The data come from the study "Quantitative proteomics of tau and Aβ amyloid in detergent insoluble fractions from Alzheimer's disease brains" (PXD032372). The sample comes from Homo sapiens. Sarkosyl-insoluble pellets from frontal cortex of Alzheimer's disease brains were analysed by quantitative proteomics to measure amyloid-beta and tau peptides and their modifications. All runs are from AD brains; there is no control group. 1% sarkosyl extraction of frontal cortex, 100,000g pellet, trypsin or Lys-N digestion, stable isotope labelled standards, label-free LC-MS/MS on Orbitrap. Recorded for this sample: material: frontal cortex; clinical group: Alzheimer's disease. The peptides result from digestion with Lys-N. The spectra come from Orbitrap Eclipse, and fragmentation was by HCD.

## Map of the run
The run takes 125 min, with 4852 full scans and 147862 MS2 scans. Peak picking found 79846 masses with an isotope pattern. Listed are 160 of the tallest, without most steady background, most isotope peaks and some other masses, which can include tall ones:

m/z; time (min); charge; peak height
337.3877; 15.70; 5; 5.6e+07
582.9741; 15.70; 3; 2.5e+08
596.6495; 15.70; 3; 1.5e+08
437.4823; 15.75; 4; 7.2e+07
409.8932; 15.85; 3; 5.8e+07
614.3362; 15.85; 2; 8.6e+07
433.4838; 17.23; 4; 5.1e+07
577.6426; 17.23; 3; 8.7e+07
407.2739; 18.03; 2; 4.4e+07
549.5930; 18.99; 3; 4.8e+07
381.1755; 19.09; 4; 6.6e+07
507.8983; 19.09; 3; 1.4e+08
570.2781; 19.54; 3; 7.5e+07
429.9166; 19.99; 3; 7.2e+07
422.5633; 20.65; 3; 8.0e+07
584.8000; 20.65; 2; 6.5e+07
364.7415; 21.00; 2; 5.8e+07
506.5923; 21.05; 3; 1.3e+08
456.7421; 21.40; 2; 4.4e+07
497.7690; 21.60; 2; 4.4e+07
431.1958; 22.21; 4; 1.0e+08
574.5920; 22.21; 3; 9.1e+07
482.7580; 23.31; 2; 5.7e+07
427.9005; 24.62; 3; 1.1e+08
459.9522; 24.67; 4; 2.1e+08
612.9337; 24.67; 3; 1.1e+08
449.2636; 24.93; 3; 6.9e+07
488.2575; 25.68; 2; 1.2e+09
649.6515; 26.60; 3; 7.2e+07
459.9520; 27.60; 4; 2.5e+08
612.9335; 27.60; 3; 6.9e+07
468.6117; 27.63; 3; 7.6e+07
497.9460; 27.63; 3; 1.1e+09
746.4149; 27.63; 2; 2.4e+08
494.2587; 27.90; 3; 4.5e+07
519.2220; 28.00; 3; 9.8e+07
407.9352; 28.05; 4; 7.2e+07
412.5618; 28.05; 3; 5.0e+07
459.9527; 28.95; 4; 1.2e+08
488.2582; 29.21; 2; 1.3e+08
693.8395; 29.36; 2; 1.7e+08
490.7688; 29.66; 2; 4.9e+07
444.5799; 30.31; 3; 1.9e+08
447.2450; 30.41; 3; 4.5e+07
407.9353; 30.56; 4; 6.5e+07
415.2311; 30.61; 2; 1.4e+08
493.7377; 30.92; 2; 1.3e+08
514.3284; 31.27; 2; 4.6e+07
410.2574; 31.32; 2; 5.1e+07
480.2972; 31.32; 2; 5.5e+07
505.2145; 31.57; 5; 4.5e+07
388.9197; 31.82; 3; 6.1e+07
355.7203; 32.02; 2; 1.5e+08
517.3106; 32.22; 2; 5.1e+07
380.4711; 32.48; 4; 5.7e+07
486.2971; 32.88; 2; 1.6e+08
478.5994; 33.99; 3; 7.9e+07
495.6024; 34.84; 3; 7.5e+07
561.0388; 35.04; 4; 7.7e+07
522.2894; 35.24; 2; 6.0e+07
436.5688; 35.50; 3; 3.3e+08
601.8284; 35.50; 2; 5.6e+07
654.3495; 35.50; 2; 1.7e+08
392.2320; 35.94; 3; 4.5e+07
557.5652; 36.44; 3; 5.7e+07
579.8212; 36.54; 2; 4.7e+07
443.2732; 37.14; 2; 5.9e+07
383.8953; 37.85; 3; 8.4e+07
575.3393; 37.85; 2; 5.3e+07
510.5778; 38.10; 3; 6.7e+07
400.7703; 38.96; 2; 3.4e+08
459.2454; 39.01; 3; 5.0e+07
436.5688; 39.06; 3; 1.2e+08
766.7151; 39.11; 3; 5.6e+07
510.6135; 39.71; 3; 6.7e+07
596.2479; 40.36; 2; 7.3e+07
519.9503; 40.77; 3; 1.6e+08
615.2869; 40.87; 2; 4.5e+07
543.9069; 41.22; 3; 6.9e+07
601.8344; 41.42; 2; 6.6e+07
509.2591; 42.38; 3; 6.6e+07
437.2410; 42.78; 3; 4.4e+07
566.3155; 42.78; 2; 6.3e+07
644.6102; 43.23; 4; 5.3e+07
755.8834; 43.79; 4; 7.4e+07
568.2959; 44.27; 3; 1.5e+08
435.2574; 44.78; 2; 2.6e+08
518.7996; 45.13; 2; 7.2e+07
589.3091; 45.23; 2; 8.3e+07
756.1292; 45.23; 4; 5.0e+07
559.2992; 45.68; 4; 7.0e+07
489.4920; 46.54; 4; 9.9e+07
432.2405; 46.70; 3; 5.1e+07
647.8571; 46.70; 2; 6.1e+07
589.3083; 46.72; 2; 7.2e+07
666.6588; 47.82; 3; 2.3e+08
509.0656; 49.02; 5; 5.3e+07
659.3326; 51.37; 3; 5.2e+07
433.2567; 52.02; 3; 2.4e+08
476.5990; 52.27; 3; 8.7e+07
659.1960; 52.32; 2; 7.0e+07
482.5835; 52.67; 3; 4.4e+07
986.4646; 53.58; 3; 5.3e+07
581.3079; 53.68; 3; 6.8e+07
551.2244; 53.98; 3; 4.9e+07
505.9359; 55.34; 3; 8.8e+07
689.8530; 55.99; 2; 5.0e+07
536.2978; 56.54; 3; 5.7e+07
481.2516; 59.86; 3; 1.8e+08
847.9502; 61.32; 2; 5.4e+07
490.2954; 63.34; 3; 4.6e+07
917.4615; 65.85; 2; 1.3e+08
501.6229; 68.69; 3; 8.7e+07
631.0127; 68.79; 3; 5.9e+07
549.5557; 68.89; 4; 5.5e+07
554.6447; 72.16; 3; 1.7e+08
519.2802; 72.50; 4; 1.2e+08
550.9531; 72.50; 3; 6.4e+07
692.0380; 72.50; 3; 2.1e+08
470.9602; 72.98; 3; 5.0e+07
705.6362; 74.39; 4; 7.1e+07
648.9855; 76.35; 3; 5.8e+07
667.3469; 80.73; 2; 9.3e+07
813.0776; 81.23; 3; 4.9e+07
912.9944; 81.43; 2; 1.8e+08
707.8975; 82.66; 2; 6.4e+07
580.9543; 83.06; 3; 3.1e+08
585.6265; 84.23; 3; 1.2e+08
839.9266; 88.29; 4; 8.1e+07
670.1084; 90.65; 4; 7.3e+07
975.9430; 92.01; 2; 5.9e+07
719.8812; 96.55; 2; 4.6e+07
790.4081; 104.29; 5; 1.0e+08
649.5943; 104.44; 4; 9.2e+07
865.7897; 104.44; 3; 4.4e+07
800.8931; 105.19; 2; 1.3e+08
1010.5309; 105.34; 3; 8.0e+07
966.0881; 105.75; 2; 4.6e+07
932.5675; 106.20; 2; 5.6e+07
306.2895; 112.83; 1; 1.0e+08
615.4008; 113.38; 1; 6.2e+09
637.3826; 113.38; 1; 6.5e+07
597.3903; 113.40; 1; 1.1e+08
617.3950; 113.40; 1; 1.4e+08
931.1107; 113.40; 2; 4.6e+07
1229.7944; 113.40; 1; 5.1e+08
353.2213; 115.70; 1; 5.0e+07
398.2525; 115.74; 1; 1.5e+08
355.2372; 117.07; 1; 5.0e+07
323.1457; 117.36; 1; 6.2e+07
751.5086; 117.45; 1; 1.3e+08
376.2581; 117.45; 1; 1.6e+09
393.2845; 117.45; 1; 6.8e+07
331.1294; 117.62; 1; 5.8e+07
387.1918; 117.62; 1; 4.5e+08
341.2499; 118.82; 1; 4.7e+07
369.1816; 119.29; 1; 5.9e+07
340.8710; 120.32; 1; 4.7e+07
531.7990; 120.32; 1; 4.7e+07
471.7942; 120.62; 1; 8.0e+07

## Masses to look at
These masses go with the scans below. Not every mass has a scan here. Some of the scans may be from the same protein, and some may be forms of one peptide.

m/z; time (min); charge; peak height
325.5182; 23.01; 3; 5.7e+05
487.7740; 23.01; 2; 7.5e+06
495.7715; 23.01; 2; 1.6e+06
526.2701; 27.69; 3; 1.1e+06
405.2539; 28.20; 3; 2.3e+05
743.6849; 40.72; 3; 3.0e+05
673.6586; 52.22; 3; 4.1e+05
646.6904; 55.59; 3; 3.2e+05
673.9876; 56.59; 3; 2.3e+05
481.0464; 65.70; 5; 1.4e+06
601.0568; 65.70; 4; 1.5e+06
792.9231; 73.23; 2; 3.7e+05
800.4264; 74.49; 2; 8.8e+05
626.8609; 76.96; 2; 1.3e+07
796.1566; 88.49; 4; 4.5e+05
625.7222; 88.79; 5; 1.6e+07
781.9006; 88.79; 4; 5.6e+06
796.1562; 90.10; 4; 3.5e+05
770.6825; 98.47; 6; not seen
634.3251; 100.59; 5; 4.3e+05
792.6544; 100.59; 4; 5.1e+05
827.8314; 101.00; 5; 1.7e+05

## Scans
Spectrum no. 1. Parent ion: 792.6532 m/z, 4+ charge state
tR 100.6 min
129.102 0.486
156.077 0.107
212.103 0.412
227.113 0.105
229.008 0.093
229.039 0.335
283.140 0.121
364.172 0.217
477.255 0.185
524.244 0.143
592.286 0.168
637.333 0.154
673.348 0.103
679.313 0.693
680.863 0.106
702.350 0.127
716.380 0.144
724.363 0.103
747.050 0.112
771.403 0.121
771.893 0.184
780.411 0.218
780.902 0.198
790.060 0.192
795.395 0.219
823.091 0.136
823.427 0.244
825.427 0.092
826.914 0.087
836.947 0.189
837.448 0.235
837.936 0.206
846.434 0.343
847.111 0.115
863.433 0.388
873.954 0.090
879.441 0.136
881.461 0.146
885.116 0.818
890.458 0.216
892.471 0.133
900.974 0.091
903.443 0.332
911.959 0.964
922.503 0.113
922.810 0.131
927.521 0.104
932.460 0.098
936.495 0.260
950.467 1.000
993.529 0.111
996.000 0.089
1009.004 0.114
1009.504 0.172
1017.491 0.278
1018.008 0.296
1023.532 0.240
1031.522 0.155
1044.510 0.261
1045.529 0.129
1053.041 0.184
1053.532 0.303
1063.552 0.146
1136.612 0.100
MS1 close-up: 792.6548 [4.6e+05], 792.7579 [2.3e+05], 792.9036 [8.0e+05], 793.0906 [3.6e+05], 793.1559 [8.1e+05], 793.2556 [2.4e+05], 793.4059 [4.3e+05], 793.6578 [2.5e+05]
Best hit: not identified

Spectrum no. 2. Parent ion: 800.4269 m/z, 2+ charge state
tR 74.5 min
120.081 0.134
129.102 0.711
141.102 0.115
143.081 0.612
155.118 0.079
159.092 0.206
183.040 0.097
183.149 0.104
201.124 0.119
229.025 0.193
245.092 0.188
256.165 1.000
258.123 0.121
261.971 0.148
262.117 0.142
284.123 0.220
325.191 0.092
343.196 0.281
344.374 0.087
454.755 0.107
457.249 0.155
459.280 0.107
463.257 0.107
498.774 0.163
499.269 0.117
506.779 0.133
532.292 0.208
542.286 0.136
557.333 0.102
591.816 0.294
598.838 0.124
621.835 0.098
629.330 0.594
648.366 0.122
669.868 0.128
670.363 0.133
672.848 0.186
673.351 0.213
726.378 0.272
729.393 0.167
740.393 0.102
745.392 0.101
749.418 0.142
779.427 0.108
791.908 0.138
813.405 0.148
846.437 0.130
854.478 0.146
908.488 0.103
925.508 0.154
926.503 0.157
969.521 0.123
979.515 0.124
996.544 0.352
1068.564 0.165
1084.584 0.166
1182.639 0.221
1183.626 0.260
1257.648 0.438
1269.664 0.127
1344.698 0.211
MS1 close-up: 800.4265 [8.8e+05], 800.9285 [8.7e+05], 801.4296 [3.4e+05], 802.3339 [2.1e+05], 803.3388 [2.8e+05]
Best hit: [Carbamyl]-VLSPADKTNVKAAWG, probability 0.90
Protein: Hemoglobin subunit alpha (HBA1, P69905) (or a close relative)
Fragment ions: 262.117 is y2 +WG | 532.292 is y5 +KAA | 745.392 is y7 +NV | 846.437 is y8 +T | 1257.648 is y12 | 629.330 is y12++ | 1344.698 is y13 +S | 672.848 is y13++ | 729.393 is y14++ +L | 143.081 is b1 +[Carbamyl]-V | 256.165 is b2 +L | 343.196 is b3 +S | 1068.564 is b10 | 598.838 is b11++ +K | 669.868 is b13++ +AA | 325.191 is b3-H2O | 791.908 is p-NH3++ | 201.124 is internal-LS | 258.123 is internal-AW | 284.123 is internal-PAD | 159.092 is Imm-W | 673.351 is y13++ isotope

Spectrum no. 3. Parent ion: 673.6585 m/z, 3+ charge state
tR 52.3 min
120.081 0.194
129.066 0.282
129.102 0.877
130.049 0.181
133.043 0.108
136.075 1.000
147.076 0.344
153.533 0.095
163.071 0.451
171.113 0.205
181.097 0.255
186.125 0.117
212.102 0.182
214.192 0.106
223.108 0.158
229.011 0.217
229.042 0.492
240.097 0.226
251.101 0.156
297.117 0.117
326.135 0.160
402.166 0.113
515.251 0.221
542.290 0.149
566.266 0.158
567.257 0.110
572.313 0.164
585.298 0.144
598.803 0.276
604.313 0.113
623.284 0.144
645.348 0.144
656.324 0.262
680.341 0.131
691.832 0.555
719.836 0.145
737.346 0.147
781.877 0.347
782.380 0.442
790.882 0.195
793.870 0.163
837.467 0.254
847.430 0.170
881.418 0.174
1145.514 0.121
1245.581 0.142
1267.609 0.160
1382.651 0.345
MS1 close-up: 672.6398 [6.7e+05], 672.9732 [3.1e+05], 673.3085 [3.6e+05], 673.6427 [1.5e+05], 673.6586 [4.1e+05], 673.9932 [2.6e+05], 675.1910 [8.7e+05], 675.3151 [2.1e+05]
Best hit: KTHSVNGITEEADPTIYSG, probability 0.90
Protein: Cold shock domain-containing protein E1 (CSDE1, O75534)
Fragment ions: 163.071 is y2 +SG | 326.135 is y3 +Y | 837.467 is b8 | 598.803 is b11++ +TEE | 1267.609 is b12 +A | 1382.651 is b13 +D | 691.832 is b13++ | 790.882 is b15++ +PT | 847.430 is b16++ +I | 781.877 is b15-H2O++ | 782.380 is b15-NH3++ | 136.075 is Imm-Y

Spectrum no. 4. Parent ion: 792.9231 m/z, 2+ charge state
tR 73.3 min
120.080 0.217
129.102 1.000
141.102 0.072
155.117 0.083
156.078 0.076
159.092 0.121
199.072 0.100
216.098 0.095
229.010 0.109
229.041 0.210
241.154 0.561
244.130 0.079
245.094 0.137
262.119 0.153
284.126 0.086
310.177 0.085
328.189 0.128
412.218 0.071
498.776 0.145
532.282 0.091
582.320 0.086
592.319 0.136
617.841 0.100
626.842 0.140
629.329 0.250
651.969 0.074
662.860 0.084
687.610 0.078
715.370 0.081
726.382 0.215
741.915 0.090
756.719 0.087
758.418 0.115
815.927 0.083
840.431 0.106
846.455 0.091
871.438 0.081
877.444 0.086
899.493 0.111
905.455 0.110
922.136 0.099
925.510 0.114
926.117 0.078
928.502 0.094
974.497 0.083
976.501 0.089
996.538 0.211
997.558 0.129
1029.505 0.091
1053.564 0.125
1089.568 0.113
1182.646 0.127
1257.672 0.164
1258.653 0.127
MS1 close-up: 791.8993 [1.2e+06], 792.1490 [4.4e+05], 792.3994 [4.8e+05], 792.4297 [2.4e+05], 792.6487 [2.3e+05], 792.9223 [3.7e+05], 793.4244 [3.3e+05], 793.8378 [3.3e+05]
Compared with scan 2, this peptide measures about 15.01 Da lighter. Recurring here: scan 2's y2, y5, y8, y12 and y12++. Shifted by that mass: that scan's b2 to 241.154, b3 to 328.189, b10 to 1053.564.
Best hit: [Formyl]-VLSPADKTNVKAAWG, probability 0.90
Protein: Hemoglobin subunit alpha (HBA1, P69905) (or a close relative)
Fragment ions: 262.119 is y2 +WG | 532.282 is y5 +KAA | 846.455 is y8 +TNV | 1089.568 is y10 +DK | 1257.672 is y12 +PA | 629.329 is y12++ | 241.154 is b2 +[Formyl]-VL | 328.189 is b3 +S | 840.431 is b8 | 1053.564 is b10 +NV | 626.842 is b12++ +KA | 310.177 is b3-H2O | 412.218 is b8-NH3++ | 582.320 is b11-H2O++ | 617.841 is b12-H2O++ | 284.126 is internal-PAD | 159.092 is Imm-W

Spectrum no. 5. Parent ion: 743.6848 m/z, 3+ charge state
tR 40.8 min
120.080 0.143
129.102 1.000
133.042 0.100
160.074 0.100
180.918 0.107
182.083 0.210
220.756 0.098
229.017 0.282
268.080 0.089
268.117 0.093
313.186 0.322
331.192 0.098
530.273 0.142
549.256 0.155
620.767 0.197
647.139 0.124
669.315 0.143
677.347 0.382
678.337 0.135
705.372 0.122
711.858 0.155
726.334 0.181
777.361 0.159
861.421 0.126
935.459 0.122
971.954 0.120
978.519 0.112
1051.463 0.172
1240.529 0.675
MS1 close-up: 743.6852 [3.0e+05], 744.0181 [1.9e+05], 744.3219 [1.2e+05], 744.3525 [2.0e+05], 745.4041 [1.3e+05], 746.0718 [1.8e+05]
Best hit: KC[Carbamidomethyl]QIFPSKPVSREDQC[Carbamidomethyl]SY, probability 0.90
Protein: Protein cereblon (CRBN, Q96SW2)
Fragment ions: 182.083 is y1 +Y | 1240.529 is y10 | 620.767 is y10++ | 530.273 is b4 | 677.347 is b5 +F | 861.421 is b7 +PS | 971.954 is b16-H2O++ | 313.186 is internal-PSK | 120.080 is Imm-F | 133.042 is Imm-C(cam)

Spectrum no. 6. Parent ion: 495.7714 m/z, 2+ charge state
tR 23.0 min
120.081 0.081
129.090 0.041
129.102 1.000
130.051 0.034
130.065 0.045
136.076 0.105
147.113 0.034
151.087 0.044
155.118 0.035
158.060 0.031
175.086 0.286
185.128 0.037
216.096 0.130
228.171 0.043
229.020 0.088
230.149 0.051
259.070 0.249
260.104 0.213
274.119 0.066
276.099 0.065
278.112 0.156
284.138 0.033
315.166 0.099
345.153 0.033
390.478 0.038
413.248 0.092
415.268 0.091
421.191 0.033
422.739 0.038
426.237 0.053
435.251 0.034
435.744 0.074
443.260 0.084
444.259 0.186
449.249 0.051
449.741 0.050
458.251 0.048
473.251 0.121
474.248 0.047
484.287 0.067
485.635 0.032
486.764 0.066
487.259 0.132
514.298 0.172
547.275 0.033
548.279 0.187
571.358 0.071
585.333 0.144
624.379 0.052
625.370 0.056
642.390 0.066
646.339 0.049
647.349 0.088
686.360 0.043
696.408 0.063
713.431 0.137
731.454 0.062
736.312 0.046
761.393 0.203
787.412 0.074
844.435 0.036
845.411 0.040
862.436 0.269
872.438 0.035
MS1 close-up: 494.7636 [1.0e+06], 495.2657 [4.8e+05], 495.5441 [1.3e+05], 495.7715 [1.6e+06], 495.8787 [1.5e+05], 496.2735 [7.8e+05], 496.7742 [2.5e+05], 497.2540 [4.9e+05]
Best hit: KTNVKAAW[Oxidation]G, probability 0.90
Protein: Hemoglobin subunit alpha (HBA1, P69905) (or a close relative)
Fragment ions: 278.112 is y2 +W[Oxidation]G | 548.279 is y5 +KAA | 647.349 is y6 +V | 761.393 is y7 +N | 862.436 is y8 +T | 230.149 is b2 +KT | 443.260 is b4 +NV | 571.358 is b5 +K | 642.390 is b6 +A | 713.431 is b7 +A | 458.251 is b8++ +W[Oxidation] | 260.104 is y2-H2O | 844.435 is y8-H2O | 845.411 is y8-NH3 | 426.237 is b4-NH3 | 624.379 is b6-H2O | 625.370 is b6-NH3 | 696.408 is b7-NH3 | 449.249 is b8-H2O++ | 449.741 is b8-NH3++ | 415.268 is a4 | 486.764 is p-H2O++ | 487.259 is p-NH3++ | 315.166 is internal-TNV | 345.153 is internal-AAW[Oxidation] | 413.248 is internal-NVKA | 473.251 is internal-KAAW[Oxidation]

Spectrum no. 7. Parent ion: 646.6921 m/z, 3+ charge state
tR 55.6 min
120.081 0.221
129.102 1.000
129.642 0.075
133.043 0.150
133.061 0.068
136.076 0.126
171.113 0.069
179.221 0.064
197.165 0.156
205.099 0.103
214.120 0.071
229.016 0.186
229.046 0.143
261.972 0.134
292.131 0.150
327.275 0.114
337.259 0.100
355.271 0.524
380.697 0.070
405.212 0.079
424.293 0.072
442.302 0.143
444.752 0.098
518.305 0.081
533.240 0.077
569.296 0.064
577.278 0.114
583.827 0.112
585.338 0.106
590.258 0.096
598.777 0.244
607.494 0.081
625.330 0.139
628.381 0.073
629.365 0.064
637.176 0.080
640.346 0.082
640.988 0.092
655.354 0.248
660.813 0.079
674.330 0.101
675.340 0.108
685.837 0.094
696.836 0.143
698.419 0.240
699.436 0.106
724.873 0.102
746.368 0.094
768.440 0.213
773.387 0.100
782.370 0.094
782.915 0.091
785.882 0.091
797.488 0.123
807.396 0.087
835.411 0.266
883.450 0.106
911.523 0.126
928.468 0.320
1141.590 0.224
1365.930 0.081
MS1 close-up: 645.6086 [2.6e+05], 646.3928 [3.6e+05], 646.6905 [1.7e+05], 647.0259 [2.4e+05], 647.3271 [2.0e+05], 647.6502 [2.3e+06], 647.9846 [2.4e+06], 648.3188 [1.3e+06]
Best hit: KQLTNLVNVC[Carbamidomethyl]LGSHINK, probability 0.99
Protein: Syndetin (VPS50, Q96JG6)
Fragment ions: 655.354 is y6 | 768.440 is y7 +L | 928.468 is y8 +C[Carbamidomethyl] | 1141.590 is y10 +NV | 585.338 is b5 | 698.419 is b6 +L | 797.488 is b7 +V | 911.523 is b8 +N | 782.915 is b14++ | 129.102 is y1-H2O | 120.081 is b2-H2O++ | 133.043 is Imm-C(cam)

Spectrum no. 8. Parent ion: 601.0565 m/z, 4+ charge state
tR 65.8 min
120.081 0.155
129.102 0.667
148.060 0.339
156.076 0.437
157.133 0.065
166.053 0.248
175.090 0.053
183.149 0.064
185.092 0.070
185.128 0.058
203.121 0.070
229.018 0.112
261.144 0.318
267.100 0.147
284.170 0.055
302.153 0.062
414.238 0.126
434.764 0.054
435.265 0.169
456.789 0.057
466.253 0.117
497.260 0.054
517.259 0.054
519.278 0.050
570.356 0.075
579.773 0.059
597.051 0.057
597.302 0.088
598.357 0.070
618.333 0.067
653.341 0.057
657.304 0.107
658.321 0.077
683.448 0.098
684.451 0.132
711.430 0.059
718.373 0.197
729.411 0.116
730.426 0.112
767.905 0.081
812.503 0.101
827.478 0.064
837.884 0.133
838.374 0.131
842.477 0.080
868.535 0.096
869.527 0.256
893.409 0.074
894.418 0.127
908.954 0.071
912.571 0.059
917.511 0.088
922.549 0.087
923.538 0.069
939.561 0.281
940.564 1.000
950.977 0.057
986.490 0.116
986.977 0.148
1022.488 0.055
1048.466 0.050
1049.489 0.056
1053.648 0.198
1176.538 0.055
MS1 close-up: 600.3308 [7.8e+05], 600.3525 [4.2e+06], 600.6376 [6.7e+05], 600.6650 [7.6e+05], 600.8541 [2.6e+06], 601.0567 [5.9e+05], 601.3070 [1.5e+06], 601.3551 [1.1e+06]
Best hit: KAMVALIDVFHQYSGREGDKH, probability 0.99
Protein: Protein S100-B (S100B, P04271)
Fragment ions: 156.076 is y1 +H | 284.170 is y2 +K | 1048.466 is y9 | 1176.538 is y10 +Q | 657.304 is y11++ +H | 837.884 is y14++ +DVF | 894.418 is y15++ +I | 950.977 is y16++ +L | 986.490 is y17++ +A | 842.477 is b8 | 579.773 is y10-H2O++ | 923.538 is b9-H2O | 120.081 is Imm-F

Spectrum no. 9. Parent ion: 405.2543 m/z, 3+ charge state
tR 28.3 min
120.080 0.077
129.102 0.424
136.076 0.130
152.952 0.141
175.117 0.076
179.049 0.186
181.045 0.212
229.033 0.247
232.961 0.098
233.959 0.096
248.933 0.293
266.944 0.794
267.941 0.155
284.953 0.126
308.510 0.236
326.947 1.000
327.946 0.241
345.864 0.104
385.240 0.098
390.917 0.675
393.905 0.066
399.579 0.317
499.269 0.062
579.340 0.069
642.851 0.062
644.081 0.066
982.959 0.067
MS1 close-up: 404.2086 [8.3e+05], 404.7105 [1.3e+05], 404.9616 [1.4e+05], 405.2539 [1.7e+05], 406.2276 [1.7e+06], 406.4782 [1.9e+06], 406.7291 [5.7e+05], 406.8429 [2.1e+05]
Best hit: no reliable match

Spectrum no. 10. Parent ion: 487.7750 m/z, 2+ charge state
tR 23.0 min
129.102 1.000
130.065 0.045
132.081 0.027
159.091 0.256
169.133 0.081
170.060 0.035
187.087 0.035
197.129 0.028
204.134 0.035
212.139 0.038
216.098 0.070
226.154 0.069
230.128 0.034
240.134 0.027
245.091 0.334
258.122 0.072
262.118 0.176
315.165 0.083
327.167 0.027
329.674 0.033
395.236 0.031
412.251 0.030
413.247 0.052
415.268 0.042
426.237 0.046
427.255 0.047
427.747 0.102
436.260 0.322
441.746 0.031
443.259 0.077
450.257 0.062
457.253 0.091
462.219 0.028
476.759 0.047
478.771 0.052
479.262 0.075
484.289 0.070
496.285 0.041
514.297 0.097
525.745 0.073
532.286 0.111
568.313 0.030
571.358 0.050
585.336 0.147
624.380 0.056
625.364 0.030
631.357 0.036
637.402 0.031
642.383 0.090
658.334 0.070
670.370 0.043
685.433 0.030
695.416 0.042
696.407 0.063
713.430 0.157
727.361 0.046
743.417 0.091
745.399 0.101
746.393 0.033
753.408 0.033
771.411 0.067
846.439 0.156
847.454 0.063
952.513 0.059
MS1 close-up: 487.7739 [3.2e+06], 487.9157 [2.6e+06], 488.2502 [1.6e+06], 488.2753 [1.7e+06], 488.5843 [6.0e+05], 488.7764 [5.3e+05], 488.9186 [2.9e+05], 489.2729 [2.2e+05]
Relative to scan 6, this peptide measures about 15.99 Da lighter. Recurring here: that scan's b4, b5, b6 and b7. Moved by the same mass, divided by the ion's charge: scan 6's b8++ to 450.257, y2 to 262.118, y5 to 532.286, y6 to 631.357, y7 to 745.399.
Best hit: KTNVKAAWG, probability 0.99
Protein: Hemoglobin subunit alpha (HBA1, P69905) (or a close relative)
Fragment ions: 262.118 is y2 +WG | 532.286 is y5 +KAA | 631.357 is y6 +V | 745.399 is y7 +N | 846.439 is y8 +T | 443.259 is b4 | 571.358 is b5 +K | 642.383 is b6 +A | 713.430 is b7 +A | 450.257 is b8++ +W | 212.139 is b2-H2O | 327.167 is b3-NH3 | 426.237 is b4-NH3 | 624.380 is b6-H2O | 625.364 is b6-NH3 | 695.416 is b7-H2O | 696.407 is b7-NH3 | 441.746 is b8-NH3++ | 415.268 is a4 | 685.433 is a7 | 478.771 is p-H2O++ | 479.262 is p-NH3++ | 315.165 is internal-TNV | 413.247 is internal-NVKA | 457.253 is internal-KAAW | 159.091 is Imm-W

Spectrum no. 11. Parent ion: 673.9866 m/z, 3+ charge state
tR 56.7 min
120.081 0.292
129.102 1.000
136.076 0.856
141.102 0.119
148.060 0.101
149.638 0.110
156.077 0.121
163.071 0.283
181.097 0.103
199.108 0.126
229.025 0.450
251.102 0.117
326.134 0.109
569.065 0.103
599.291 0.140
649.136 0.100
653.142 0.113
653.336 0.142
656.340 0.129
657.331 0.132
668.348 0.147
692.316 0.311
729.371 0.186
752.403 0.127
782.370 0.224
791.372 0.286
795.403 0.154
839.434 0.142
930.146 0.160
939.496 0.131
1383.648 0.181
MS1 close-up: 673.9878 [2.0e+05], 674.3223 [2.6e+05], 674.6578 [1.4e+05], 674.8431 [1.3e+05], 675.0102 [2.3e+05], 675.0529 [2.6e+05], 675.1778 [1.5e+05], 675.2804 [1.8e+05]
Against scan 3, the neutral mass is about 0.98 Da heavier. Shared peaks include scan 3's y2 and y3. Shifted by that mass, divided by the ion's charge: that scan's b11++ to 599.291, b13 to 1383.648, b13++ to 692.316, b15++ to 791.372.
Best hit: KTHSVN[Deamidated]GITEEADPTIYSG, probability 0.80
Protein: Cold shock domain-containing protein E1 (CSDE1, O75534), if the peptide is right
Fragment ions: 163.071 is y2 +SG | 326.134 is y3 +Y | 668.348 is b6 | 939.496 is b9 +GIT | 599.291 is b11++ +EE | 1383.648 is b13 +AD | 692.316 is b13++ | 791.372 is b15++ +PT | 782.370 is b15-H2O++ | 136.076 is Imm-Y

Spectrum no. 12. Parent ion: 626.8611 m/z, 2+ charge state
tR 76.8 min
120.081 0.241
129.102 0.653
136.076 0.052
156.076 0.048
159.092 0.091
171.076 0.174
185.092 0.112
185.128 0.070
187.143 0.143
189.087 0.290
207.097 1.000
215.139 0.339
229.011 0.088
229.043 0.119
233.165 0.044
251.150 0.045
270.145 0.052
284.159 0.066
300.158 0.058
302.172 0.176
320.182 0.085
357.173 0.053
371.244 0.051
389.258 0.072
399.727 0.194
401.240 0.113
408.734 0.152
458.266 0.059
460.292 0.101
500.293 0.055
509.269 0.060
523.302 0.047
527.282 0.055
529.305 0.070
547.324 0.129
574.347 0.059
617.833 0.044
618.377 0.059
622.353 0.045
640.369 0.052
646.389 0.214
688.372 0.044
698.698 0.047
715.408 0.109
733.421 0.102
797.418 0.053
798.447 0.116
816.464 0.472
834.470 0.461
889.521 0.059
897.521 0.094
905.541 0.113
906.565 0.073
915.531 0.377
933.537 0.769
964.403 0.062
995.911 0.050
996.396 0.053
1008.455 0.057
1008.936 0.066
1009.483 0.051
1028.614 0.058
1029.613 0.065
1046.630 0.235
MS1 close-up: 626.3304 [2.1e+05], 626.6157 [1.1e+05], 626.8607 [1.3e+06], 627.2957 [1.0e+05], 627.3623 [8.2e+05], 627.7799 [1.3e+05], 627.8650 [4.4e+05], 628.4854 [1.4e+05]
Best hit: KFLASVSTVLTS, probability 0.99
Protein: Hemoglobin subunit alpha (HBA1, P69905) (or a close relative)
Fragment ions: 207.097 is y2 +TS | 320.182 is y3 +L | 389.258 is b3 +KFL | 460.292 is b4 +A | 547.324 is b5 +S | 646.389 is b6 +V | 733.421 is b7 +S | 834.470 is b8 +T | 933.537 is b9 +V | 1046.630 is b10 +L | 574.347 is b11++ +T | 189.087 is y2-H2O | 302.172 is y3-H2O | 401.240 is y4-H2O | 371.244 is b3-H2O | 529.305 is b5-H2O | 715.408 is b7-H2O | 816.464 is b8-H2O | 408.734 is b8-H2O++ | 915.531 is b9-H2O | 458.266 is b9-H2O++ | 1028.614 is b10-H2O | 1029.613 is b10-NH3 | 905.541 is a9 | 185.128 is internal-LA | 187.143 is internal-LT-CO | 215.139 is internal-LT | 120.081 is Imm-F

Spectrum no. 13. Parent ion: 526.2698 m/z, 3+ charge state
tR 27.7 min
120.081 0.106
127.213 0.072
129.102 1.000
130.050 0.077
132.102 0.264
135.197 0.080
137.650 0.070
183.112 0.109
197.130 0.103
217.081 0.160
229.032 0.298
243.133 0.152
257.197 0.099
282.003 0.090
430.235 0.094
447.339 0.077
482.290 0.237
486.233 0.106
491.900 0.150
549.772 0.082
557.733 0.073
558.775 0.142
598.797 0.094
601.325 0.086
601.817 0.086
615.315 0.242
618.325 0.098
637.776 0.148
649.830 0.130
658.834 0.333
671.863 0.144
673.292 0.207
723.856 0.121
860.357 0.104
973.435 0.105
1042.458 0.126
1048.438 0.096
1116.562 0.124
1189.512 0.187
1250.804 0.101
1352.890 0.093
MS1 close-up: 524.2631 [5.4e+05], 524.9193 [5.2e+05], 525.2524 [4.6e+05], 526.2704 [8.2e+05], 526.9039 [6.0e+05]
Best hit: KKPTREC[Carbamidomethyl]ESLSEL, probability 0.90
Protein: Calcium/calmodulin-dependent protein kinase kinase 2 (CAMKK2, Q96RR4)
Fragment ions: 132.102 is y1 +L | 257.197 is b2 +KK | 129.102 is b2++ | 558.775 is b9++ | 615.315 is b10++ +L | 658.834 is b11++ +S | 243.133 is y2-H2O | 549.772 is b9-H2O++ | 649.830 is b11-H2O++ | 217.081 is internal-ES

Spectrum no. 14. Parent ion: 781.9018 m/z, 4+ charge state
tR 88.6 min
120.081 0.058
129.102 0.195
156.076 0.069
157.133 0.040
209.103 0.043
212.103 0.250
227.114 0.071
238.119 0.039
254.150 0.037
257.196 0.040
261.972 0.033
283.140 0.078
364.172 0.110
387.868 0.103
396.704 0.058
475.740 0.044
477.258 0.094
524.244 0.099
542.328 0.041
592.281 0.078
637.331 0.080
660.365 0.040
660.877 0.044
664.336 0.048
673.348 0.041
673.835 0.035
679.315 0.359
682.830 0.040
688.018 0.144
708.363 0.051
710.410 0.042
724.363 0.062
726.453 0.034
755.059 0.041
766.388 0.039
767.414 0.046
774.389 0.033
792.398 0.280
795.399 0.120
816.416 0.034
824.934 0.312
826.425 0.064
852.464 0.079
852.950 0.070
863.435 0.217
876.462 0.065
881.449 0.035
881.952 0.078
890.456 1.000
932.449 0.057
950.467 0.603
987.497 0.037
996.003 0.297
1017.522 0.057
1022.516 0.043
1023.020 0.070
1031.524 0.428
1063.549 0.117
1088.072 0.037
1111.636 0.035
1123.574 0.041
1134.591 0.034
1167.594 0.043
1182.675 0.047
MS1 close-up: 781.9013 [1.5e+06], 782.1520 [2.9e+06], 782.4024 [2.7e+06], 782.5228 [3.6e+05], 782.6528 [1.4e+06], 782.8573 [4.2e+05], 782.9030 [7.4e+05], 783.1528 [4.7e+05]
Best hit: KKVADALTNAVAHVDDMPNALSALSDLHAH, probability 0.99
Protein: Hemoglobin subunit alpha (HBA1, P69905) (or a close relative)
Fragment ions: 156.076 is y1 +H | 227.114 is y2 +A | 364.172 is y3 +H | 477.258 is y4 +L | 592.281 is y5 +D | 679.315 is y6 +S | 792.398 is y7 +L | 396.704 is y7++ | 863.435 is y8 +A | 950.467 is y9 +S | 475.740 is y9++ | 1063.549 is y10 +L | 1134.591 is y11 +A | 673.348 is y13++ +PN | 257.196 is b2 +KK | 129.102 is b2++ | 542.328 is b5 +VAD | 726.453 is b7 +AL | 1111.636 is b11 | 1182.675 is b12 +A | 660.365 is b13++ +H | 767.414 is b15++ +VD | 824.934 is b16++ +D | 890.456 is b17++ +M | 996.003 is b19++ +PN | 664.336 is b19+++ | 1031.524 is b20++ +A | 688.018 is b20+++ | 1088.072 is b21++ +L | 209.103 is y2-H2O | 774.389 is y7-H2O | 932.449 is y9-H2O | 816.416 is b16-NH3++ | 881.449 is b17-H2O++ | 881.952 is b17-NH3++ | 987.497 is b19-NH3++ | 1022.516 is b20-H2O++ | 1023.020 is b20-NH3++ | 212.103 is internal-PN | 283.140 is internal-PNA

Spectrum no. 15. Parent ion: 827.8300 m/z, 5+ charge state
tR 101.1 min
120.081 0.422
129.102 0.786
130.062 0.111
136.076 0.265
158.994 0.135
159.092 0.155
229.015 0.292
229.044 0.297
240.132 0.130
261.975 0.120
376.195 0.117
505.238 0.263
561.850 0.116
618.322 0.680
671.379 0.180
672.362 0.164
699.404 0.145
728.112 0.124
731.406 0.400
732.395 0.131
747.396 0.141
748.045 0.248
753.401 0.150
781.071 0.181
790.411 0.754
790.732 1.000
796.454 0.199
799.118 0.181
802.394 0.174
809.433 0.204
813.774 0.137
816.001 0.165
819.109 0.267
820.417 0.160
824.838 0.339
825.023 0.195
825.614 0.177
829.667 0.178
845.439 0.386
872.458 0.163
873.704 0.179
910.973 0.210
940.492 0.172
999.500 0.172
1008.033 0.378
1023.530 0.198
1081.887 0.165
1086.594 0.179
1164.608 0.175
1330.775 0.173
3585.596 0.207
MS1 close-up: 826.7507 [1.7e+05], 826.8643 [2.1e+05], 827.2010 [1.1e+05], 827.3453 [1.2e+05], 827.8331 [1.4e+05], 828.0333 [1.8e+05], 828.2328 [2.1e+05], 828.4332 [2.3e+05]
Best hit: no reliable match

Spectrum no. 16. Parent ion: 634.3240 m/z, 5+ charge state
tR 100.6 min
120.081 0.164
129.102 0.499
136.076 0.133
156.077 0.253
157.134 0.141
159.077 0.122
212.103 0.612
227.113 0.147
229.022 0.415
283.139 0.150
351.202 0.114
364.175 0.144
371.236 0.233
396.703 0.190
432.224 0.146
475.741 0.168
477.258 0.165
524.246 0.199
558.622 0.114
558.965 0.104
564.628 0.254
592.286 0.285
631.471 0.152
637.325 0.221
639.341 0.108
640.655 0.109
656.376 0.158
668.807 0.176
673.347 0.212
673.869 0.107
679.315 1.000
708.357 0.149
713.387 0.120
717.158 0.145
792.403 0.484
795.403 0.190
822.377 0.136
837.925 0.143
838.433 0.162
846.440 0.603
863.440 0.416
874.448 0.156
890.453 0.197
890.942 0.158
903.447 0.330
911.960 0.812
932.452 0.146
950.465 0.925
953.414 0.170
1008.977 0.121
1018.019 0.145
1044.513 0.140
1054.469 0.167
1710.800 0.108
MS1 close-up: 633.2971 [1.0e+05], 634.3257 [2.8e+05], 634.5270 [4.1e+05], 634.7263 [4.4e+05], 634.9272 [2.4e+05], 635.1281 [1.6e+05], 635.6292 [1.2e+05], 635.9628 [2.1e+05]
Best hit: [Carbamyl]-KKVADALTNAVAHVDDMPNALSALSDLHAH, probability 0.25; KK[Carbamyl]VADALTNAVAHVDDMPNALSALSDLHAH, probability 0.10
The doubt is over which residue is modified.
Protein: Hemoglobin subunit alpha (HBA1, P69905) (or a close relative), if the peptide is right
Fragment ions for the leading candidate: 156.077 is y1 +H | 227.113 is y2 +A | 364.175 is y3 +H | 477.258 is y4 +L | 592.286 is y5 +D | 679.315 is y6 +S | 792.403 is y7 +L | 396.703 is y7++ | 863.440 is y8 +A | 432.224 is y8++ | 950.465 is y9 +S | 475.741 is y9++ | 673.347 is y13++ | 656.376 is b6 | 846.440 is b16++ | 564.628 is b16+++ | 911.960 is b17++ +M | 640.655 is b18+++ +P | 932.452 is y9-H2O | 639.341 is b6-NH3 | 837.925 is b16-NH3++ | 903.447 is b17-NH3++ | 1044.513 is b20-NH3++ | 159.077 is internal-SA | 212.103 is internal-PN | 283.139 is internal-PNA | 838.433 is b16-NH3++ isotope

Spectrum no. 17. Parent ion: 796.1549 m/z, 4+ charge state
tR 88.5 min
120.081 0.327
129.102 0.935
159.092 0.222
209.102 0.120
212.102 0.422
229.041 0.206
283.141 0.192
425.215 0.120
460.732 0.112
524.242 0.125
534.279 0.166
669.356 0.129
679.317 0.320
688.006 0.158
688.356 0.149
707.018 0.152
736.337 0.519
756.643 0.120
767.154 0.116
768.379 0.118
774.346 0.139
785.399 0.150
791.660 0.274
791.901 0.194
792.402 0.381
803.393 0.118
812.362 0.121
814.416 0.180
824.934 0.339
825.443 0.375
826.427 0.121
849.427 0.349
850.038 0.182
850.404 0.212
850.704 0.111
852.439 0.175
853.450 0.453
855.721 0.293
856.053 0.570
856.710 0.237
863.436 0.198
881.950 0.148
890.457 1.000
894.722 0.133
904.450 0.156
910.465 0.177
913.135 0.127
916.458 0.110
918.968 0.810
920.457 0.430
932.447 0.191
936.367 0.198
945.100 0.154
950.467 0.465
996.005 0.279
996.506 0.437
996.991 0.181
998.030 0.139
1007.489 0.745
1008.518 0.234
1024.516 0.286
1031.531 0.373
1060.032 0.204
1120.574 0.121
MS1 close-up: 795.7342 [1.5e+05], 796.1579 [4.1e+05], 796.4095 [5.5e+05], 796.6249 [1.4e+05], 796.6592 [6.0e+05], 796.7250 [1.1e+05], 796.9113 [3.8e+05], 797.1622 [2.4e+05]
Best hit: KKVADALTNAVAHVDDMPNALSALSDLH[Carbamidomethyl]AH, probability 0.25; KKVADALTNAVAHVDDMPNALSALSDLHAH[Carbamidomethyl], probability 0.15
The doubt is over which residue is modified.
Protein: Hemoglobin subunit alpha (HBA1, P69905) (or a close relative), if the peptide is right
Fragment ions for the leading candidate: 534.279 is y4 | 736.337 is y6 +SD | 849.427 is y7 +L | 425.215 is y7++ | 920.457 is y8 +A | 460.732 is y8++ | 1007.489 is y9 +S | 1120.574 is y10 +L | 129.102 is b2++ +KK | 824.934 is b16++ | 890.457 is b17++ +M | 996.005 is b19++ +PN | 1031.531 is b20++ +A | 209.102 is y2-H2O | 881.950 is b17-NH3++ | 791.660 is p-H2O++++ | 791.901 is p-NH3++++ | 283.141 is internal-PNA | 825.443 is b16++ isotope | 996.506 is b19++ isotope

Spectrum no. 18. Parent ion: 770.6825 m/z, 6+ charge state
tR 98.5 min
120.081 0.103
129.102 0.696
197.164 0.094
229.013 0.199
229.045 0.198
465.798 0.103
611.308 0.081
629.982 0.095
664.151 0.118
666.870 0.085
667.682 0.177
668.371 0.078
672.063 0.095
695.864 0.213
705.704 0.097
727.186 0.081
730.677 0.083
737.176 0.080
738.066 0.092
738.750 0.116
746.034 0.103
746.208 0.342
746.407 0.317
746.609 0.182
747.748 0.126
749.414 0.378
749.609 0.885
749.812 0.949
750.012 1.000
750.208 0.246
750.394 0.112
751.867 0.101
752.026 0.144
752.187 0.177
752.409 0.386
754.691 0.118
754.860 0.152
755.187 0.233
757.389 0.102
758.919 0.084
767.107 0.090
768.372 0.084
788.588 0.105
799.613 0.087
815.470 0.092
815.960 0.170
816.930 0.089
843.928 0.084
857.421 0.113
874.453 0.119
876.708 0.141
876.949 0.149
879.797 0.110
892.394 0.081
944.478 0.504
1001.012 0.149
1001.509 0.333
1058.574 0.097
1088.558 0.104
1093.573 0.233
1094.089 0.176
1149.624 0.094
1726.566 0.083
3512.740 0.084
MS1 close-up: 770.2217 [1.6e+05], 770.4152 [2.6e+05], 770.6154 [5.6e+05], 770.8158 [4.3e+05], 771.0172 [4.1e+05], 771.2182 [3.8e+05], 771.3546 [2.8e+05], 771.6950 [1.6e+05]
Best hit: unidentified

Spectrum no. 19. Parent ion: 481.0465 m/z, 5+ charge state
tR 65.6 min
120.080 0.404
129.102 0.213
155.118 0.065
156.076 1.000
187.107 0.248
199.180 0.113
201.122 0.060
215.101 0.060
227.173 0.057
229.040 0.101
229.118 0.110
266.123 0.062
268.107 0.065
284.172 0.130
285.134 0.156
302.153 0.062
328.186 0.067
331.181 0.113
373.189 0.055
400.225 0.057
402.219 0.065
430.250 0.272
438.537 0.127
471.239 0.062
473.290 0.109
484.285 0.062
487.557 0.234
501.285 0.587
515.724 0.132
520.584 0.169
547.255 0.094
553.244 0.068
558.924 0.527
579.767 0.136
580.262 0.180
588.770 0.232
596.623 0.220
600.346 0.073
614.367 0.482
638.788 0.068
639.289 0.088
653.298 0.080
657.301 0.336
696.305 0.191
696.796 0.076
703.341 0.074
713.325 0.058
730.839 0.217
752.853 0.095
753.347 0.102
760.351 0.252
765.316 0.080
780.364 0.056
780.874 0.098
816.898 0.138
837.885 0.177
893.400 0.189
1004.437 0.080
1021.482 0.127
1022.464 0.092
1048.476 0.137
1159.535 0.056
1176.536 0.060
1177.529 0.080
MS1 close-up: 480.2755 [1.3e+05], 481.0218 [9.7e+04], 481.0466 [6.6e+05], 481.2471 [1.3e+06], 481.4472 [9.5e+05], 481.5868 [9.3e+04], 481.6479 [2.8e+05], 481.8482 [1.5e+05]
Same neutral mass as scan 8, in a different charge state and at about the same time. The peaks in common include that scan's y1, y2, y9, y10, y11++ and y14++.
Best hit: KAMVALIDVFHQYSGREGDKH, probability 0.99
Protein: Protein S100-B (S100B, P04271)
Fragment ions: 156.076 is y1 +H | 284.172 is y2 +K | 1048.476 is y9 | 1176.536 is y10 +Q | 588.770 is y10++ | 657.301 is y11++ +H | 438.537 is y11+++ | 730.839 is y12++ +F | 487.557 is y12+++ | 780.364 is y13++ +V | 520.584 is y13+++ | 837.885 is y14++ +D | 558.924 is y14+++ | 596.623 is y15+++ +I | 331.181 is b3 +KAM | 430.250 is b4 +V | 501.285 is b5 +A | 614.367 is b6 +L | 1159.535 is y10-NH3 | 579.767 is y10-H2O++ | 580.262 is y10-NH3++ | 473.290 is a5 | 187.107 is internal-DV-CO | 199.180 is internal-LI-CO | 201.122 is internal-ID-CO | 215.101 is internal-DV | 227.173 is internal-LI | 229.118 is internal-ID | 266.123 is internal-HQ | 285.134 is internal-FH | 302.153 is internal-AMV | 328.186 is internal-IDV | 373.189 is internal-AMVA | 120.080 is Imm-F

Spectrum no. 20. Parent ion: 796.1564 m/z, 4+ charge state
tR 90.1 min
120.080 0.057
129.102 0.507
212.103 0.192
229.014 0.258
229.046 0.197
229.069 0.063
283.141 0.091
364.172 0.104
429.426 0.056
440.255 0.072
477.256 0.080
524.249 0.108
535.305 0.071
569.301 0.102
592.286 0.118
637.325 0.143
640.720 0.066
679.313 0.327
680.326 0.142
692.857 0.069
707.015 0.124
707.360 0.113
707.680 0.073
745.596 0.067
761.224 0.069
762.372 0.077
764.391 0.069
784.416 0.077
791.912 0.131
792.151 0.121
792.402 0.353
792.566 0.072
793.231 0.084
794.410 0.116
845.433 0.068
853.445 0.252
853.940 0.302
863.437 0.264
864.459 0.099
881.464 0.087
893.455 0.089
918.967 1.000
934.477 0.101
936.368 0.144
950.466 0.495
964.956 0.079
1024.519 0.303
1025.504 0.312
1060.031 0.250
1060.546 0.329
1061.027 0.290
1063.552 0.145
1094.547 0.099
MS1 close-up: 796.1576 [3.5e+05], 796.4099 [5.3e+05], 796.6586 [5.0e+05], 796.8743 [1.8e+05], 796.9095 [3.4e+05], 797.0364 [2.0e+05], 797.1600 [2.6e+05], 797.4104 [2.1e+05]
Best hit: KK[Carbamidomethyl]VADALTNAVAHVDDMPNALSALSDLHAH, probability 0.15; KKVAD[Carbamidomethyl]ALTNAVAHVDDMPNALSALSDLHAH, probability 0.15
The doubt is over which residue is modified.
Protein: Hemoglobin subunit alpha (HBA1, P69905) (or a close relative), if the peptide is right
Fragment ions for the leading candidate: 364.172 is y3 +HAH | 477.256 is y4 +L | 592.286 is y5 +D | 679.313 is y6 +S | 792.402 is y7 +L | 863.437 is y8 +A | 950.466 is y9 +S | 1063.552 is y10 +L | 535.305 is b10++ | 853.445 is b16++ | 569.301 is b16+++ | 918.967 is b17++ +M | 1024.519 is b19++ +PN | 1060.031 is b20++ +A | 845.433 is y8-H2O | 212.103 is internal-PN | 283.141 is internal-PNA | 853.940 is b16++ isotope

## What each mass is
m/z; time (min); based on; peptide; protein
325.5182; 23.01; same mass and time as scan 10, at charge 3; KTNVKAAWG; HBA1 (or a close relative)
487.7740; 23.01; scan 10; KTNVKAAWG; HBA1 (or a close relative)
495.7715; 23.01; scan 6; KTNVKAAW[Oxidation]G; HBA1 (or a close relative)
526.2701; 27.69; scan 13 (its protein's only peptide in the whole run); KKPTREC[Carbamidomethyl]ESLSEL; CAMKK2 (rests on one peptide)
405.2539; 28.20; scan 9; unknown; -
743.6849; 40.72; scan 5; KC[Carbamidomethyl]QIFPSKPVSREDQC[Carbamidomethyl]SY; CRBN
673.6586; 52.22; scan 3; KTHSVNGITEEADPTIYSG; CSDE1
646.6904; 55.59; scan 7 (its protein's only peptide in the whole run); KQLTNLVNVC[Carbamidomethyl]LGSHINK; VPS50 (rests on one peptide)
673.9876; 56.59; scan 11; KTHSVN[Deamidated]GITEEADPTIYSG (uncertain); CSDE1, if the peptide is right
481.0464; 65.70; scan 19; KAMVALIDVFHQYSGREGDKH; S100B
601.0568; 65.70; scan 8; KAMVALIDVFHQYSGREGDKH; S100B
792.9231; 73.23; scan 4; [Formyl]-VLSPADKTNVKAAWG; HBA1 (or a close relative)
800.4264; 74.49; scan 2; [Carbamyl]-VLSPADKTNVKAAWG; HBA1 (or a close relative)
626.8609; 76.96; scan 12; KFLASVSTVLTS; HBA1 (or a close relative)
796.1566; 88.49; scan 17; KKVADALTNAVAHVDDMPNALSALSDLH[Carbamidomethyl]AH (only a guess); HBA1 (or a close relative), if the peptide is right
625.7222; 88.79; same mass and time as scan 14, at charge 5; KKVADALTNAVAHVDDMPNALSALSDLHAH; HBA1 (or a close relative)
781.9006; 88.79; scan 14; KKVADALTNAVAHVDDMPNALSALSDLHAH; HBA1 (or a close relative)
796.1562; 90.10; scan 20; KK[Carbamidomethyl]VADALTNAVAHVDDMPNALSALSDLHAH (only a guess); HBA1 (or a close relative), if the peptide is right
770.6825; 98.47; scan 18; unknown; -
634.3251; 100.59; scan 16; [Carbamyl]-KKVADALTNAVAHVDDMPNALSALSDLHAH (only a guess); HBA1 (or a close relative), if the peptide is right
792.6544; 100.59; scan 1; unknown; -
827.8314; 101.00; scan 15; unknown; -

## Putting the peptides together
- Scans 2, 4, 6, 10, 12 and 14: 4 peptides of Hemoglobin subunit alpha (HBA1, P69905). These scans cover residues 2-16, 61-90 and 128-139 of its 142 residues. Scans 16, 17 and 20 may belong here too.